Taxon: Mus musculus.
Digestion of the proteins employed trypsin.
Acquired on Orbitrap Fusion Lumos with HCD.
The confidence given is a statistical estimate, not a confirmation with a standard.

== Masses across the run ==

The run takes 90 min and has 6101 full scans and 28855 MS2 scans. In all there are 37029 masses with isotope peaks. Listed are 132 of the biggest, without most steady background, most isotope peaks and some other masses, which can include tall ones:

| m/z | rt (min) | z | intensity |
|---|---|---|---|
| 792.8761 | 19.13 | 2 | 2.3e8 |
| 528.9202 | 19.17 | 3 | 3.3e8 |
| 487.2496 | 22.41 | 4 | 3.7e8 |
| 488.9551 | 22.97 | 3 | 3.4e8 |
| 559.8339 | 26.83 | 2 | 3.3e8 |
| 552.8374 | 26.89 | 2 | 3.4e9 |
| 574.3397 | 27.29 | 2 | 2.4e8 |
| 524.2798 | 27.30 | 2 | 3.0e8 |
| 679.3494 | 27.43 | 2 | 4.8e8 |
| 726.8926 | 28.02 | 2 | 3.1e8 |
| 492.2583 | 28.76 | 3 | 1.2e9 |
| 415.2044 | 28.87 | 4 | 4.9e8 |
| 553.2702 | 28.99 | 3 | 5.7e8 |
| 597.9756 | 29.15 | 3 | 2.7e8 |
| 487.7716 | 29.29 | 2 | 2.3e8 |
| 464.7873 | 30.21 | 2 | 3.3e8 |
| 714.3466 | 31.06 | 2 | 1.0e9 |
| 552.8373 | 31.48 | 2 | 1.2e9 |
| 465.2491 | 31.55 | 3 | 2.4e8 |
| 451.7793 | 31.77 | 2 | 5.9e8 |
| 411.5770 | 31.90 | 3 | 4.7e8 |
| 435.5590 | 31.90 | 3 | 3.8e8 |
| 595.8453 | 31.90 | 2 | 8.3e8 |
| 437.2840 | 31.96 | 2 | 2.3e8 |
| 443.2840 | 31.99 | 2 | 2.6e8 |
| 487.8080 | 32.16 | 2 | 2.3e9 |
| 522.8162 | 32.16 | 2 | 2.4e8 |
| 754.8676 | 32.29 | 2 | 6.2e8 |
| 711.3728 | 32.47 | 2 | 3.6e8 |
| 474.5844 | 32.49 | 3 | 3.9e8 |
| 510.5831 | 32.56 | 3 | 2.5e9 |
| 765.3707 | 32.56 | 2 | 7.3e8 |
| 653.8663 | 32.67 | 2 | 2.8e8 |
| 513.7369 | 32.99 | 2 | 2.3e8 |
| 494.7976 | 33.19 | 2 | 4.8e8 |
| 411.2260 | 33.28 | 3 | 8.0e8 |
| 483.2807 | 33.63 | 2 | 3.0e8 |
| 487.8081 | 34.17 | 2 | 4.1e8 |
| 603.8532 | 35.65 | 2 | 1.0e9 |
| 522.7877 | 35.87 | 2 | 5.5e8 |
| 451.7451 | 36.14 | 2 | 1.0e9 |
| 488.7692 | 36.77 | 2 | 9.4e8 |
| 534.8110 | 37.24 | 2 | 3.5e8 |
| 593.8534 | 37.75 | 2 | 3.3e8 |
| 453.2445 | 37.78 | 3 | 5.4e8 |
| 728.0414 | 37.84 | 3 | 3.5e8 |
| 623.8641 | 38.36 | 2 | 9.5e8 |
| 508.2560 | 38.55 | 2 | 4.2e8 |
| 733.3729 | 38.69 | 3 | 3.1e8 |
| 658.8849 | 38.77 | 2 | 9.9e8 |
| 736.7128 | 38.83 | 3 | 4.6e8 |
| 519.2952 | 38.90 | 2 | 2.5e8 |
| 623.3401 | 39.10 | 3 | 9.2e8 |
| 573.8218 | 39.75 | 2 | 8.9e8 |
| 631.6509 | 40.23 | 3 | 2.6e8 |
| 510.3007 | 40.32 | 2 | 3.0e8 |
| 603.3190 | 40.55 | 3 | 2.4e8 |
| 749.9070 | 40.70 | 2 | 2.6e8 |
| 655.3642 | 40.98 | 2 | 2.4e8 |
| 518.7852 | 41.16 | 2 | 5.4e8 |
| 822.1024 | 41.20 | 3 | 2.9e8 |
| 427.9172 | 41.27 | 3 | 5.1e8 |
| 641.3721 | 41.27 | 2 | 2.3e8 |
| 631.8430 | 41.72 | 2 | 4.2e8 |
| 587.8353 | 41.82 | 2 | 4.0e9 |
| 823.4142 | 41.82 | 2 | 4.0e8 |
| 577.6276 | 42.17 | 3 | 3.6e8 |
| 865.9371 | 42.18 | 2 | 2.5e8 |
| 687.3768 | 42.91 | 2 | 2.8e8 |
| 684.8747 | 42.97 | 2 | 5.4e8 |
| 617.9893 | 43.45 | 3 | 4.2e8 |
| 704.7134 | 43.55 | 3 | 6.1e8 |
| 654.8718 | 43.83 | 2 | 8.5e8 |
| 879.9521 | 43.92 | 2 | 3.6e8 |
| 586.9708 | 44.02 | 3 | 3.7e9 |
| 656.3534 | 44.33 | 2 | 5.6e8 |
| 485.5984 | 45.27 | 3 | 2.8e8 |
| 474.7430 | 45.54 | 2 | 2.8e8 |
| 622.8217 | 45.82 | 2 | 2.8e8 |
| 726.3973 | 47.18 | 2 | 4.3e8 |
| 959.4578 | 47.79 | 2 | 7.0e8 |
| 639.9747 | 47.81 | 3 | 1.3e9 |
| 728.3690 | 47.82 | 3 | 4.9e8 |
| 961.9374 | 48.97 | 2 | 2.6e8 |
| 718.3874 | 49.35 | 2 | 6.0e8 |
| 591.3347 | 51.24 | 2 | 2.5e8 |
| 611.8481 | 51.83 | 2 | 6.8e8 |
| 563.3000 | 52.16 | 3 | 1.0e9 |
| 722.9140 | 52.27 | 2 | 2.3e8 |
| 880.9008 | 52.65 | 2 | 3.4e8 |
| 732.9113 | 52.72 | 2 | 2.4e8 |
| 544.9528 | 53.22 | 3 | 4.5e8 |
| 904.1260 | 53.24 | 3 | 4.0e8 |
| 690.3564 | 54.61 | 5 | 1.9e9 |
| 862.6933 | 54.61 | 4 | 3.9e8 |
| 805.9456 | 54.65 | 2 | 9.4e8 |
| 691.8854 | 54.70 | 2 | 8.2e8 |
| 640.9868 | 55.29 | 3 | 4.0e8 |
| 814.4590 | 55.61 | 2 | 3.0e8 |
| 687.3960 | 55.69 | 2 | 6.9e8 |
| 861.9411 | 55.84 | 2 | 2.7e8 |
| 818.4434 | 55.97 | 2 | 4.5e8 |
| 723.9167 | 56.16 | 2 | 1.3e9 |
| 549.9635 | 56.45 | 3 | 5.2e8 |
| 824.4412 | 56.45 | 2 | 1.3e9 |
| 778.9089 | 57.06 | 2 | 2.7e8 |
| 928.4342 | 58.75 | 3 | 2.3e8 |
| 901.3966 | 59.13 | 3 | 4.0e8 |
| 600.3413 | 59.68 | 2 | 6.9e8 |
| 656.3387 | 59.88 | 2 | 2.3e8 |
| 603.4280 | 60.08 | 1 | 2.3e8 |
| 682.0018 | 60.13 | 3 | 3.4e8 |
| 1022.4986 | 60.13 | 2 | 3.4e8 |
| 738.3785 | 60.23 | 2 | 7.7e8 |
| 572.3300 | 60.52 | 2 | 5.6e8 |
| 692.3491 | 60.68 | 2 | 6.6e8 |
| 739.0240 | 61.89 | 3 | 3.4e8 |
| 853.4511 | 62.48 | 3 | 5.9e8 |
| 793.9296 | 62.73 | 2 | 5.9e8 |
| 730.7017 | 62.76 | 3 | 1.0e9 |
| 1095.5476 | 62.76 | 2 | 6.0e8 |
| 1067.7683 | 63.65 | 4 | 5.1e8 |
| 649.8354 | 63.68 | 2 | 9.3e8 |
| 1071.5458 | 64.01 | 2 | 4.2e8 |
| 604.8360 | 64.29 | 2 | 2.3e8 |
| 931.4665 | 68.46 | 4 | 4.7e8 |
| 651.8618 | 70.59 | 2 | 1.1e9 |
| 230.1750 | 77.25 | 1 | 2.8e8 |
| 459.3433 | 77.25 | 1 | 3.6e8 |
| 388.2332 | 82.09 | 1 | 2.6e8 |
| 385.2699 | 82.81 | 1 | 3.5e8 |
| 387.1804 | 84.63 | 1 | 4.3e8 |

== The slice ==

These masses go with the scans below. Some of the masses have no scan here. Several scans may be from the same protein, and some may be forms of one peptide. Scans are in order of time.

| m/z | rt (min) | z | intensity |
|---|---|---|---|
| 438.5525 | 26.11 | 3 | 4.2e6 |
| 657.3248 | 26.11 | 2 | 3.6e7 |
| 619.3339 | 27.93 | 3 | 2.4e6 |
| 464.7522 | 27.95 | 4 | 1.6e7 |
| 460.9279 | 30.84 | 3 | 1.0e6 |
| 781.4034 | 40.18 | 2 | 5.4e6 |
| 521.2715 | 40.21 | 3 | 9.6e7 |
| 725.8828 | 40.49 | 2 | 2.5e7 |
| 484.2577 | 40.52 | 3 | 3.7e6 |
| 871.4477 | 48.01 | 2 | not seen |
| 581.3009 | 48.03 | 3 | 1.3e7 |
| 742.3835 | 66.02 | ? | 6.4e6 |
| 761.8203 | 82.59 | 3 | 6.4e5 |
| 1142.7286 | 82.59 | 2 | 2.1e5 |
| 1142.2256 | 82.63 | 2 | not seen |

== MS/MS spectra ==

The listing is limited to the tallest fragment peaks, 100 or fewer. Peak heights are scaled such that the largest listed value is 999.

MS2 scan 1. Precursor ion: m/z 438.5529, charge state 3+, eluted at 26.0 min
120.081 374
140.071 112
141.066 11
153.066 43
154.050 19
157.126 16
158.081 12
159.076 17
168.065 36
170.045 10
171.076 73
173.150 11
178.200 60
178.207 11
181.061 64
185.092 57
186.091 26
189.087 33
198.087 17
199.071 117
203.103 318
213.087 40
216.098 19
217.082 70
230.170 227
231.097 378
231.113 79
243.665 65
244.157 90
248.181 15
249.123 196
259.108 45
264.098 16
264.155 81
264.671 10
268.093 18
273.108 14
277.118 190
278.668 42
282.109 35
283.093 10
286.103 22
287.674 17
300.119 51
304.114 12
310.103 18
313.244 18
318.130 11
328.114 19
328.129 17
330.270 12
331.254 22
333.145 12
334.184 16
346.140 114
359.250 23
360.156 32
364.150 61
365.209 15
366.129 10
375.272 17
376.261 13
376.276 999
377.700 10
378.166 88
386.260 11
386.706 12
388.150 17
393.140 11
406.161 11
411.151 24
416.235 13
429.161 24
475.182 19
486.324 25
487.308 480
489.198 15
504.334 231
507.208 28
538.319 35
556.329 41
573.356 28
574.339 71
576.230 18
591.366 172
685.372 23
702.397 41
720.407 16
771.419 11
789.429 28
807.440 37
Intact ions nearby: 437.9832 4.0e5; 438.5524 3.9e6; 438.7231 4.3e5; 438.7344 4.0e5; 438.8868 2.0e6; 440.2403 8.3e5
Fragment matches: {"y1": 376.276, "y2": 504.334, "y3": 591.366, "y4": 720.407, "y5": 807.440, "b2": 231.097, "b3": 378.166, "b4": 507.208, "y1-NH3": 359.250, "y2-H2O": 486.324, "y2-NH3": 487.308, "y2-NH3 2+": 244.157, "y3-H2O": 573.356, "y3-NH3": 574.339, "y3-NH3 2+": 287.674, "y4-H2O": 702.397, "y5-H2O": 789.429, "b2-H2O": 213.087, "b3-H2O": 360.156, "b4-H2O": 489.198, "b5-H2O": 576.230, "a2": 203.103, "int. ES-CO": 189.087, "int. SQ-H2O": 198.087, "int. ES-H2O": 199.071, "int. SQ": 216.098, "int. ES": 217.082, "int. EF-CO": 249.123, "int. EF-H2O": 259.108, "int. EF": 277.118, "int. SES-H2O": 286.103, "int. SES": 304.114, "int. FES-H2O": 346.140, "int. FES": 364.150, "int. EFE-H2O": 388.150, "int. EFE": 406.161, "imm(F)": 120.081, "intact tag": 230.170}
Shortlist:
- TEFESESQK(+229.16) - almost certain
Protein: Melanoma inhibitory activity protein 2 (Mia2, Q91ZV0)

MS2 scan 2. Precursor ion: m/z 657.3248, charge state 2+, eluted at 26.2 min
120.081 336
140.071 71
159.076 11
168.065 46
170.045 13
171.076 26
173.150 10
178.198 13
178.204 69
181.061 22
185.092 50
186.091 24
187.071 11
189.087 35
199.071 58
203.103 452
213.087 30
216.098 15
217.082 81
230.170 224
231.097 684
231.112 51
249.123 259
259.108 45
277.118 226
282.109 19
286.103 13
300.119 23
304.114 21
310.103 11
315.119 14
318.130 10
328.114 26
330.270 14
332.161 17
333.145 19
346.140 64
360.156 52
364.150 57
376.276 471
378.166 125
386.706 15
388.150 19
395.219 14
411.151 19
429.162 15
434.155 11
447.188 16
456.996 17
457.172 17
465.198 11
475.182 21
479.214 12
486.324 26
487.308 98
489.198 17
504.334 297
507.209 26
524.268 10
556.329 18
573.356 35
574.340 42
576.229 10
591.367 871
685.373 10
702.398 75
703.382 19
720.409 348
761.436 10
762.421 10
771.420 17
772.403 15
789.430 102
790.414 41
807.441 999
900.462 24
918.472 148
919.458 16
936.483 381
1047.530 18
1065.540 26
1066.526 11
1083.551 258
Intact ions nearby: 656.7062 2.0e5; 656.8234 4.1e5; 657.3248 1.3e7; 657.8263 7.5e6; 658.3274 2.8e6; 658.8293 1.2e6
The same neutral mass as scan 1, in a different charge state and at about the same time. The peaks in common include scan 1's b2, b3, b4, y1, y2, y3, y4 and y5.
Fragment matches: {"y1": 376.276, "y2": 504.334, "y3": 591.367, "y4": 720.409, "y5": 807.441, "y6": 936.483, "y7": 1083.551, "b2": 231.097, "b3": 378.166, "b4": 507.209, "y2-H2O": 486.324, "y2-NH3": 487.308, "y3-H2O": 573.356, "y3-NH3": 574.340, "y4-H2O": 702.398, "y4-NH3": 703.382, "y5-H2O": 789.430, "y5-NH3": 790.414, "y5-H2O 2+": 395.219, "y6-H2O": 918.472, "y6-NH3": 919.458, "y7-H2O": 1065.540, "y7-NH3": 1066.526, "b2-H2O": 213.087, "b3-H2O": 360.156, "b4-H2O": 489.198, "b5-H2O": 576.229, "a2": 203.103, "a4": 479.214, "int. ES-CO": 189.087, "int. ES-H2O": 199.071, "int. SQ": 216.098, "int. ES": 217.082, "int. EF-CO": 249.123, "int. EF-H2O": 259.108, "int. EF": 277.118, "int. SES-H2O": 286.103, "int. SES": 304.114, "int. FES-H2O": 346.140, "int. FES": 364.150, "imm(F)": 120.081, "intact tag": 230.170}
Shortlist:
- TEFESESQK(+229.16) - almost certain
Protein: Melanoma inhibitory activity protein 2 (Mia2, Q91ZV0)

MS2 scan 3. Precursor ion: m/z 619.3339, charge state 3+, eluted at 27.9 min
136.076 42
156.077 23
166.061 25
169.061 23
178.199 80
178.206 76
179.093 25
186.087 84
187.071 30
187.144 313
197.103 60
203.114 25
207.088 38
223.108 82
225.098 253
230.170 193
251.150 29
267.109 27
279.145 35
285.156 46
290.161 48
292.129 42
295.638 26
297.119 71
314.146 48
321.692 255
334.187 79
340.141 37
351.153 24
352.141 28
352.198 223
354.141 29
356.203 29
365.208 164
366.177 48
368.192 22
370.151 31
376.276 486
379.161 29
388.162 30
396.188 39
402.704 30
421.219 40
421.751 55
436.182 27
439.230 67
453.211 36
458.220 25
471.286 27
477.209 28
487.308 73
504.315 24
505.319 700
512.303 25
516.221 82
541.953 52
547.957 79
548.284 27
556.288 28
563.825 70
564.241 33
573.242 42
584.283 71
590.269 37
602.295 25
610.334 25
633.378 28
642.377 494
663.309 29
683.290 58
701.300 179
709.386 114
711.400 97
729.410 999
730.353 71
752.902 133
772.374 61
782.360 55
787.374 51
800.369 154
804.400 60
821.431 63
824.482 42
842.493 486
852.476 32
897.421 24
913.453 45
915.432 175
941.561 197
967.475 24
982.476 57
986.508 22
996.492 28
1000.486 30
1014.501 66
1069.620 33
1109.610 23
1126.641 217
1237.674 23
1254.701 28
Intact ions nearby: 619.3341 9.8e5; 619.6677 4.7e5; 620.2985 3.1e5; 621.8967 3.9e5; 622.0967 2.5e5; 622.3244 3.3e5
Fragment matches: {"y1": 376.276, "y2": 505.319, "y3": 642.377, "y3 2+": 321.692, "y4": 729.410, "y4 2+": 365.208, "y5": 842.493, "y5 2+": 421.751, "y6": 941.561, "y6 2+": 471.286, "y7": 1069.620, "y8": 1126.641, "y8 2+": 563.825, "y9": 1254.701, "y10 2+": 709.386, "y11 2+": 752.902, "y12 2+": 821.431, "y12 3+": 547.957, "b3": 352.198, "b4": 439.230, "b5": 602.295, "b6": 730.353, "b7": 787.374, "b8": 915.432, "b8 2+": 458.220, "b9": 1014.501, "y2-H2O": 487.308, "y4-H2O": 711.400, "y4-H2O 2+": 356.203, "y5-H2O": 824.482, "y8-NH3": 1109.610, "y9-NH3": 1237.674, "b3-H2O": 334.187, "b4-H2O": 421.219, "b5-H2O": 584.283, "b8-H2O": 897.421, "b9-H2O": 996.492, "a2": 187.144, "a9": 986.508, "int. QG": 186.087, "int. HS-CO": 197.103, "int. HS-H2O": 207.088, "int. HS": 225.098, "int. IH": 251.150, "int. HE": 267.109, "int. GQV": 285.156, "int. YQ": 292.129, "int. QGQ": 314.146, "int. SHE": 354.141, "int. HSY-H2O": 370.151, "int. SYQ": 379.161, "int. HSY": 388.162, "int. SYQG": 436.182, "int. YQGQ": 477.209, "int. HSYQ": 516.221, "imm(Y)": 136.076, "intact tag": 230.170}
Shortlist:
- TIHSYQGQVISHEK(+229.16) - almost certain
Protein: Melanoma inhibitory activity protein 2 (Mia2, Q91ZV0)

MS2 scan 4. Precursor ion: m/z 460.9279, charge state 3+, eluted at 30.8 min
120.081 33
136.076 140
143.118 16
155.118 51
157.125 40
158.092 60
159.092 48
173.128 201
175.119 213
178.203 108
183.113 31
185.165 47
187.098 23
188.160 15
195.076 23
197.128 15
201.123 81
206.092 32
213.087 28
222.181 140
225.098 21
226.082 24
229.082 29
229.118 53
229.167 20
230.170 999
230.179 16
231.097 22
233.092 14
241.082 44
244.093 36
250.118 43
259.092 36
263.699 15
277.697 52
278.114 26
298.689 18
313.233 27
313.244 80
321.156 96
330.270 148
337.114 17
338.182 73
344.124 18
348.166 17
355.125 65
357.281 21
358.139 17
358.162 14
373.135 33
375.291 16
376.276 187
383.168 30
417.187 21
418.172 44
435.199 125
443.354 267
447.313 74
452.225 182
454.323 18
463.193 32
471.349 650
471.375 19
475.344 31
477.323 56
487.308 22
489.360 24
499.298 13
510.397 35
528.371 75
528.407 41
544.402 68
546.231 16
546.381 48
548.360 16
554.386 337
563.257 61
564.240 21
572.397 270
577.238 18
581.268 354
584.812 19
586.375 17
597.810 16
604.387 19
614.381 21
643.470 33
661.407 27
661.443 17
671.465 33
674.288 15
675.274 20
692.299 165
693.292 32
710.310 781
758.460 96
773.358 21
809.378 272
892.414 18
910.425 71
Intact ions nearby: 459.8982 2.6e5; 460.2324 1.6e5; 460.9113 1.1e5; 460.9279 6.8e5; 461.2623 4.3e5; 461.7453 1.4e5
Fragment matches: {"y1": 175.119, "y2": 338.182, "y3": 452.225, "y4": 581.268, "y5": 710.310, "y6": 809.378, "y7": 910.425, "b2": 471.349, "b3": 572.397, "b4": 671.465, "y1-NH3": 158.092, "y2-NH3": 321.156, "y3-NH3": 435.199, "y4-H2O": 563.257, "y4-NH3": 564.240, "y5-H2O": 692.299, "y7-H2O": 892.414, "b2-NH3": 454.323, "b3-H2O": 554.386, "b3-H2O 2+": 277.697, "a1": 330.270, "a2": 443.354, "a3": 544.402, "a4": 643.470, "int. TV-CO": 173.128, "int. TV-H2O": 183.113, "int. TV": 201.123, "int. EN-H2O": 226.082, "int. VE": 229.118, "int. EE-CO": 231.097, "int. EE-H2O": 241.082, "int. EN": 244.093, "int. NY-CO": 250.118, "int. EE": 259.092, "int. NY": 278.114, "int. EEN-H2O": 355.125, "int. VEE": 358.162, "int. EEN": 373.135, "imm(Y)": 136.076, "intact tag": 230.170}
Shortlist:
- K(+229.16)LTVEENYR - almost certain
Protein: Melanoma inhibitory activity protein 2 (Mia2, Q91ZV0)

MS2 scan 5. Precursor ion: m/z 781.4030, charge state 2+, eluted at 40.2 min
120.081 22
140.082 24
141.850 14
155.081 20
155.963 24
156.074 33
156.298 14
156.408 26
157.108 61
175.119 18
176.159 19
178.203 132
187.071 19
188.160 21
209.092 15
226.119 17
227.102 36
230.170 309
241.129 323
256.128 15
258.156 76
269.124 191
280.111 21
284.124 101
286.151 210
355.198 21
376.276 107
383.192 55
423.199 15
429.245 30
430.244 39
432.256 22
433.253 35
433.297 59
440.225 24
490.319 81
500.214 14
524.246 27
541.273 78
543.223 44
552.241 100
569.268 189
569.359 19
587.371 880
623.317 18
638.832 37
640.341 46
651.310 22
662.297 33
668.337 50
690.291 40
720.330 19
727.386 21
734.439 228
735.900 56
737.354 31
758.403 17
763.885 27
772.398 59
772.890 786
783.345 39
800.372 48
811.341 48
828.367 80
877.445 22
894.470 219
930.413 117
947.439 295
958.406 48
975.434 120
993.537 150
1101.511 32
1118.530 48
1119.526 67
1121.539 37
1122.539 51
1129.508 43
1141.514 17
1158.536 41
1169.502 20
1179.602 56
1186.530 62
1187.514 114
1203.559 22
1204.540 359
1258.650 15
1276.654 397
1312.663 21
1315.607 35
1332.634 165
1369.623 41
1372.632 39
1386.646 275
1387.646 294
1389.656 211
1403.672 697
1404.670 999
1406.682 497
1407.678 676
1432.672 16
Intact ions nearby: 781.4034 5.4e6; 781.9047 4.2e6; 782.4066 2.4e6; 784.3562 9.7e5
Fragment matches: {"y1": 376.276, "y2": 433.297, "y3": 490.319, "y4": 587.371, "y5": 734.439, "y6": 894.470, "y7": 993.537, "y9": 1179.602, "y10": 1276.654, "y10 2+": 638.832, "b2": 286.151, "b4": 440.225, "b5": 569.268, "b6": 668.337, "b7": 828.367, "b8": 975.434, "b10": 1129.508, "b11": 1186.530, "y4-H2O": 569.359, "y6-NH3": 877.445, "y10-H2O": 1258.650, "b2-NH3": 269.124, "b4-NH3": 423.199, "b5-NH3": 552.241, "b6-NH3": 651.310, "b7-NH3": 811.341, "b8-NH3": 958.406, "b11-NH3": 1169.502, "a2": 258.156, "a5": 541.273, "a6": 640.341, "a7": 800.372, "a8": 947.439, "a10": 1101.511, "a11": 1158.536, "precursor-H2O 2+": 772.398, "precursor-NH3 2+": 772.890, "int. EPG": 284.124, "int. PGEV": 383.192, "int. PGEVC(+57.02)": 543.223, "int. PGEVC(+57.02)F": 690.291, "imm(F)": 120.081, "intact tag": 230.170}
Shortlist:
- REPGEVC(+57.02)FPGGK(+229.16) - almost certain
Protein: Peroxisomal coenzyme A diphosphatase NUDT7 (Nudt7, Q99P30)

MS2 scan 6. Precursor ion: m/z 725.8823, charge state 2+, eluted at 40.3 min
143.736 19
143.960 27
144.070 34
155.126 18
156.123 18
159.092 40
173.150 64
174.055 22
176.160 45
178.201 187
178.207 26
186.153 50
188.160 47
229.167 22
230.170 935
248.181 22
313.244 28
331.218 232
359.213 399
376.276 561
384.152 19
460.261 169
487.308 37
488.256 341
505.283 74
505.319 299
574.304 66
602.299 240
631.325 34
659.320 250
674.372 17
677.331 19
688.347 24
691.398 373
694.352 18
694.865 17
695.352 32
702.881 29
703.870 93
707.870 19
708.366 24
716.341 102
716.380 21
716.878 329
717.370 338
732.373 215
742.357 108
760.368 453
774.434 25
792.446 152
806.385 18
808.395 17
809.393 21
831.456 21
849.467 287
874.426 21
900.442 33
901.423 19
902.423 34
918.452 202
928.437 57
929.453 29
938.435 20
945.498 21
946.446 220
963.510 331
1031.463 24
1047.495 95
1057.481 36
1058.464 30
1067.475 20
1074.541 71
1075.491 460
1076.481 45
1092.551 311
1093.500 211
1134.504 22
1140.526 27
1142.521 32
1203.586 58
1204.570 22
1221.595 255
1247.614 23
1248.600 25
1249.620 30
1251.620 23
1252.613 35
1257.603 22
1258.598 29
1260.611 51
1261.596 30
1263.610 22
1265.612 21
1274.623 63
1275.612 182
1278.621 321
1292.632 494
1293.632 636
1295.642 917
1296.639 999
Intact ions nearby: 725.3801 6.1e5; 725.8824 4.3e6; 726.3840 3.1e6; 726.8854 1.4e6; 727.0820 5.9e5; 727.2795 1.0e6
Fragment matches: {"y1": 376.276, "y2": 505.319, "y3": 691.398, "y4": 792.446, "y5": 849.467, "y6": 963.510, "y7": 1092.551, "b1": 359.213, "b2": 488.256, "b3": 602.299, "b4": 659.320, "b5": 760.368, "b6": 946.446, "b7": 1075.491, "y2-H2O": 487.308, "y3-NH3": 674.372, "y4-H2O": 774.434, "y5-H2O": 831.456, "y6-H2O": 945.498, "y7-H2O": 1074.541, "b5-H2O": 742.357, "b6-H2O": 928.437, "b7-H2O": 1057.481, "b7-NH3": 1058.464, "a1": 331.218, "a2": 460.261, "a3": 574.304, "a4": 631.325, "a5": 732.373, "a6": 918.452, "a7": 1047.495, "precursor-H2O 2+": 716.878, "precursor-NH3 2+": 717.370, "imm(W)": 159.092, "intact tag": 230.170}
Shortlist:
- (+229.16)-EENGTWEK(+229.16) - almost certain
Protein: Protein SEC13 homolog (Sec13, Q9D1M0)

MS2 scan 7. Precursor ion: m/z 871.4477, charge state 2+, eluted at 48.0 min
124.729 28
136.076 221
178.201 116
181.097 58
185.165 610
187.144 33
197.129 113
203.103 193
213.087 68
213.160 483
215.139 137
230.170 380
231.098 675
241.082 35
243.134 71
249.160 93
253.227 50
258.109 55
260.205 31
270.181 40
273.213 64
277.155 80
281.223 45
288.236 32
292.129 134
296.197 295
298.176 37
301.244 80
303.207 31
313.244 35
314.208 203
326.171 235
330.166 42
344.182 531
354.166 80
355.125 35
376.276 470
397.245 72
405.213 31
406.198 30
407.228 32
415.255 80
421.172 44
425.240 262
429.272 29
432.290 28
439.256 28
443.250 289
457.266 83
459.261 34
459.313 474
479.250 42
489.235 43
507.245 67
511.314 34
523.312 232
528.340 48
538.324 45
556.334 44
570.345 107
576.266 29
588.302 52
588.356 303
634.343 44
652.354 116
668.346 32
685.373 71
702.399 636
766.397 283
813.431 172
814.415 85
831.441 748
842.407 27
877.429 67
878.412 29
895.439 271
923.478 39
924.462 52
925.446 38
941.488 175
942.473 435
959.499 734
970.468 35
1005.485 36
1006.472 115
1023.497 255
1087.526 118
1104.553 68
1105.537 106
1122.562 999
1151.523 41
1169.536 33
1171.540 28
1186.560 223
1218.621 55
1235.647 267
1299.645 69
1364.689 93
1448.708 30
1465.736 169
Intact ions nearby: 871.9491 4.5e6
Fragment matches: {"y1": 376.276, "y2": 523.312, "y3": 652.354, "y4": 766.397, "y5": 895.439, "y6": 1023.497, "y7": 1186.560, "y8": 1299.645, "b2": 213.160, "b3": 314.208, "b4": 443.250, "b5": 556.334, "y2-CH4SO": 459.313, "y3-CH4SO": 588.356, "y3-H2O": 634.343, "y4-CH4SO": 702.399, "y5-CH4SO": 831.441, "y5-H2O": 877.429, "y5-NH3": 878.412, "y6-CH4SO": 959.499, "y6-H2O": 1005.485, "y6-NH3": 1006.472, "y7-CH4SO": 1122.562, "y7-NH3": 1169.536, "y8-CH4SO": 1235.647, "y9-CH4SO": 1364.689, "y10-CH4SO": 1465.736, "b3-H2O": 296.197, "b4-H2O": 425.240, "b5-H2O": 538.324, "a2": 185.165, "a4": 415.255, "a5": 528.340, "int. ITE-H2O": 326.171, "int. ITE": 344.182, "int. LYQ": 405.213, "int. ELY": 406.198, "int. YQE": 421.172, "int. ITEL": 457.266, "int. TELY": 507.245, "imm(Y)": 136.076, "intact tag": 230.170}
Shortlist:
- VITELYQENEM(+15.99)K(+229.16) - almost certain
Protein: Melanoma inhibitory activity protein 2 (Mia2, Q91ZV0)

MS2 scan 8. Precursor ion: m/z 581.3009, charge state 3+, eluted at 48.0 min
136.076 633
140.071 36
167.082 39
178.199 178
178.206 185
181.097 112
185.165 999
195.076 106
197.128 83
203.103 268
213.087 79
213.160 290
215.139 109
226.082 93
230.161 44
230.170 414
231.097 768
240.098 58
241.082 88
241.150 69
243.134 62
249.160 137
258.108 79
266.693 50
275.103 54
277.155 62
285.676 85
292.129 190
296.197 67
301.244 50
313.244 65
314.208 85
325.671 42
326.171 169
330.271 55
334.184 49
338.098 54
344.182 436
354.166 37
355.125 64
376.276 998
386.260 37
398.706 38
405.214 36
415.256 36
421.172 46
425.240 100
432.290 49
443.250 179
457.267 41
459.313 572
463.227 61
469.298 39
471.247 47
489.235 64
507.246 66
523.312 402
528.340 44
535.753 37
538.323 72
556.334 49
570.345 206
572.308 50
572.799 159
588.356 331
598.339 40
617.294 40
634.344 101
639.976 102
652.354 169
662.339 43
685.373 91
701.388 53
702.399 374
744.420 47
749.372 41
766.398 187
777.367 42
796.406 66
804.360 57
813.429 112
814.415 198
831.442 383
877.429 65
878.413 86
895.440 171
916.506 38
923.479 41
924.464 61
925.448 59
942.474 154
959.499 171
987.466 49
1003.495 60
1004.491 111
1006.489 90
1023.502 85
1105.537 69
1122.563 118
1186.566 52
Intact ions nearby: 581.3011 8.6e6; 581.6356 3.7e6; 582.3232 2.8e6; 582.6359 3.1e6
The same neutral mass as scan 7, at another charge and at about the same time. The peaks in common include scan 7's b5, y1, y2, y3, y4, y5, y6 and y7.
Fragment matches: {"y1": 376.276, "y2": 523.312, "y3": 652.354, "y4": 766.398, "y5": 895.440, "y6": 1023.502, "y7": 1186.566, "b2": 213.160, "b3": 314.208, "b4": 443.250, "b5": 556.334, "y2-CH4SO": 459.313, "y3-CH4SO": 588.356, "y3-H2O": 634.344, "y4-CH4SO": 702.399, "y4-NH3": 749.372, "y5-CH4SO": 831.442, "y5-H2O": 877.429, "y5-NH3": 878.413, "y6-CH4SO": 959.499, "y7-CH4SO": 1122.563, "b3-H2O": 296.197, "b4-H2O": 425.240, "b5-H2O": 538.323, "b6-H2O": 701.388, "a2": 185.165, "a4": 415.256, "a5": 528.340, "int. ITE-H2O": 326.171, "int. ITE": 344.182, "int. LYQ": 405.214, "int. YQE": 421.172, "int. ITEL": 457.267, "int. TELY": 507.246, "imm(Y)": 136.076, "intact tag": 230.170}
Shortlist:
- VITELYQENEM(+15.99)K(+229.16) - almost certain
Protein: Melanoma inhibitory activity protein 2 (Mia2, Q91ZV0)

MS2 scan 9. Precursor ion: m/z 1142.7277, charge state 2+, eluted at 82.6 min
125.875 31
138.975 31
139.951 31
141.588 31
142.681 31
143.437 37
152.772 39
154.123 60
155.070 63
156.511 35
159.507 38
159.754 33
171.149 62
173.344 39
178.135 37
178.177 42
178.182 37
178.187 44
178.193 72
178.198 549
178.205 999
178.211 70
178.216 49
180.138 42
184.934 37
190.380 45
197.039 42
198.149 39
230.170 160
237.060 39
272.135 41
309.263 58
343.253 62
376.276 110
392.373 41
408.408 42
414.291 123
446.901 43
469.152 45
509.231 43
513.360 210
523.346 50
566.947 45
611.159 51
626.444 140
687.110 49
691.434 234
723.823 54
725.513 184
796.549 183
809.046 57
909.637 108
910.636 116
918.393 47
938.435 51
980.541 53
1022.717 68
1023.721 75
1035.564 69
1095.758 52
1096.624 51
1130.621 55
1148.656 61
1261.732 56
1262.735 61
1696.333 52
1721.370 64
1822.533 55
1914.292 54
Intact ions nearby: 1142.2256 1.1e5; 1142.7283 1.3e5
Fragment matches: {"y1": 376.276, "y2": 523.346, "y4": 691.434, "y7": 1035.564, "y8": 1148.656, "y9": 1261.732, "b1": 343.253, "b2": 414.291, "b3": 513.360, "b4": 626.444, "b5": 725.513, "b6": 796.549, "b7": 909.637, "b8": 1022.717, "intact tag": 230.170, "b7 13C": 910.636, "b8 13C": 1023.721, "y9 13C": 1262.735}
Shortlist:
- (+229.16)-LAVLVALIILEQSPAFK(+229.16) as its M+1 isotope - almost certain
Protein: Peroxisomal coenzyme A diphosphatase NUDT7 (Nudt7, Q99P30)

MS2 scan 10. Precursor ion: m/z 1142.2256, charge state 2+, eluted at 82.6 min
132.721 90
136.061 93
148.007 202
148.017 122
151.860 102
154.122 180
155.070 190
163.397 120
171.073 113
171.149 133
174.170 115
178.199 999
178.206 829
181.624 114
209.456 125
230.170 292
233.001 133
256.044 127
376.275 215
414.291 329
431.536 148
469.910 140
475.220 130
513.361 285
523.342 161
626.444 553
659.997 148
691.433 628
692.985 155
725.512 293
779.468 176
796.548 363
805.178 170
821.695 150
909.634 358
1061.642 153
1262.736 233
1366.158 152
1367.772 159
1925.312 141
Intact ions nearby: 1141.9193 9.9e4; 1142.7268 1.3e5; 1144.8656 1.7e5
Fragment matches: {"y1": 376.275, "y2": 523.342, "y4": 691.433, "b2": 414.291, "b3": 513.361, "b4": 626.444, "b5": 725.512, "b6": 796.548, "b7": 909.634, "intact tag": 230.170}
Shortlist:
- (+229.16)-LAVLVALIILEQSPAFK(+229.16) - almost certain
Protein: Peroxisomal coenzyme A diphosphatase NUDT7 (Nudt7, Q99P30)

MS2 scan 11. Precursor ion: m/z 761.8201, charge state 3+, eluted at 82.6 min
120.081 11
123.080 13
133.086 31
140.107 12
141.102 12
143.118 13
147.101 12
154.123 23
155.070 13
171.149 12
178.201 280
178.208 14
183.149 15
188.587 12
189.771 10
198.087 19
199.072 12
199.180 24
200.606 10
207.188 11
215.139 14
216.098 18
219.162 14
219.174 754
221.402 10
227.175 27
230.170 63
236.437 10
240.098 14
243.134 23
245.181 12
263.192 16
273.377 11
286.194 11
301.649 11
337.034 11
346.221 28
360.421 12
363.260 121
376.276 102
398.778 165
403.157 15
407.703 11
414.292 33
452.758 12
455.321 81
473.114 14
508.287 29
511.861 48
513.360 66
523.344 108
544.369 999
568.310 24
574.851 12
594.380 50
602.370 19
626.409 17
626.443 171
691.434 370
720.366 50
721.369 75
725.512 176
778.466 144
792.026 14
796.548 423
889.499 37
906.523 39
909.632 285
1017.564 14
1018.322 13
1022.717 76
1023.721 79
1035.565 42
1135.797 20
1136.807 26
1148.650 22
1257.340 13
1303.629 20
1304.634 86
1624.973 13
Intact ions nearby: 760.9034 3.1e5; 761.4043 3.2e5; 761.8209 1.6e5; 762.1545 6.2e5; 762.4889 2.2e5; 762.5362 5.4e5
Same neutral mass as scan 10, at another charge and at about the same time. The peaks in common include that scan's b3, b4, b5, b6, b7, y1, y2 and y4.
Fragment matches: {"y1": 376.276, "y2": 523.344, "y3": 594.380, "y4": 691.434, "y4 2+": 346.221, "y5": 778.466, "y6": 906.523, "y7": 1035.565, "y8": 1148.650, "b2": 414.292, "b3": 513.360, "b4": 626.443, "b5": 725.512, "b6": 796.548, "b7": 909.632, "b8": 1022.717, "b9": 1135.797, "y6-NH3": 889.499, "y7-H2O": 1017.564, "imm(F)": 120.081, "intact tag": 230.170, "b8 13C": 1023.721, "b9 13C": 1136.807}
Shortlist:
- (+229.16)-LAVLVALIILEQSPAFK(+229.16) - almost certain
Protein: Peroxisomal coenzyme A diphosphatase NUDT7 (Nudt7, Q99P30)

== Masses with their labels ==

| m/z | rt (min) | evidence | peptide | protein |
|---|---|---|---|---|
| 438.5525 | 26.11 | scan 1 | TEFESESQK(+229.16) | Mia2 |
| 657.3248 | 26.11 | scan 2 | TEFESESQK(+229.16) | Mia2 |
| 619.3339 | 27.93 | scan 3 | TIHSYQGQVISHEK(+229.16) | Mia2 |
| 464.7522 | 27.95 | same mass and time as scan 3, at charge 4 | TIHSYQGQVISHEK(+229.16) | Mia2 |
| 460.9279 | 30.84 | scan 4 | K(+229.16)LTVEENYR | Mia2 |
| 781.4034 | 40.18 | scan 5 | REPGEVC(+57.02)FPGGK(+229.16) | Nudt7 |
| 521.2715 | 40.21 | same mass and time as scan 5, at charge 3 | REPGEVC(+57.02)FPGGK(+229.16) | Nudt7 |
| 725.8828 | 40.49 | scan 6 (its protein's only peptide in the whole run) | (+229.16)-EENGTWEK(+229.16) | Sec13 (rests on one peptide) |
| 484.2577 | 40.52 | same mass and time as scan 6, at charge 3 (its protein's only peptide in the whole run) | (+229.16)-EENGTWEK(+229.16) | Sec13 (rests on one peptide) |
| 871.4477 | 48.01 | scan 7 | VITELYQENEM(+15.99)K(+229.16) | Mia2 |
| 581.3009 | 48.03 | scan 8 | VITELYQENEM(+15.99)K(+229.16) | Mia2 |
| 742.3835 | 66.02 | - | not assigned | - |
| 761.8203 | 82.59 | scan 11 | (+229.16)-LAVLVALIILEQSPAFK(+229.16) | Nudt7 |
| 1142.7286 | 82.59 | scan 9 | (+229.16)-LAVLVALIILEQSPAFK(+229.16) as its M+1 isotope | Nudt7 |
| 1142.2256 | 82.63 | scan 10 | (+229.16)-LAVLVALIILEQSPAFK(+229.16) | Nudt7 |

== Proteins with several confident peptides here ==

- Scans 1, 2, 3, 4, 7 and 8: 4 peptides of Melanoma inhibitory activity protein 2 (Mia2, Q91ZV0). These scans cover residues 964-972, 979-990, 994-1002 and 1040-1053 of its 1396 residues.
- Scans 5, 9, 10 and 11: 2 peptides of Peroxisomal coenzyme A diphosphatase NUDT7 (Nudt7, Q99P30). These scans cover residues 66-77 and 195-211 of its 236 residues.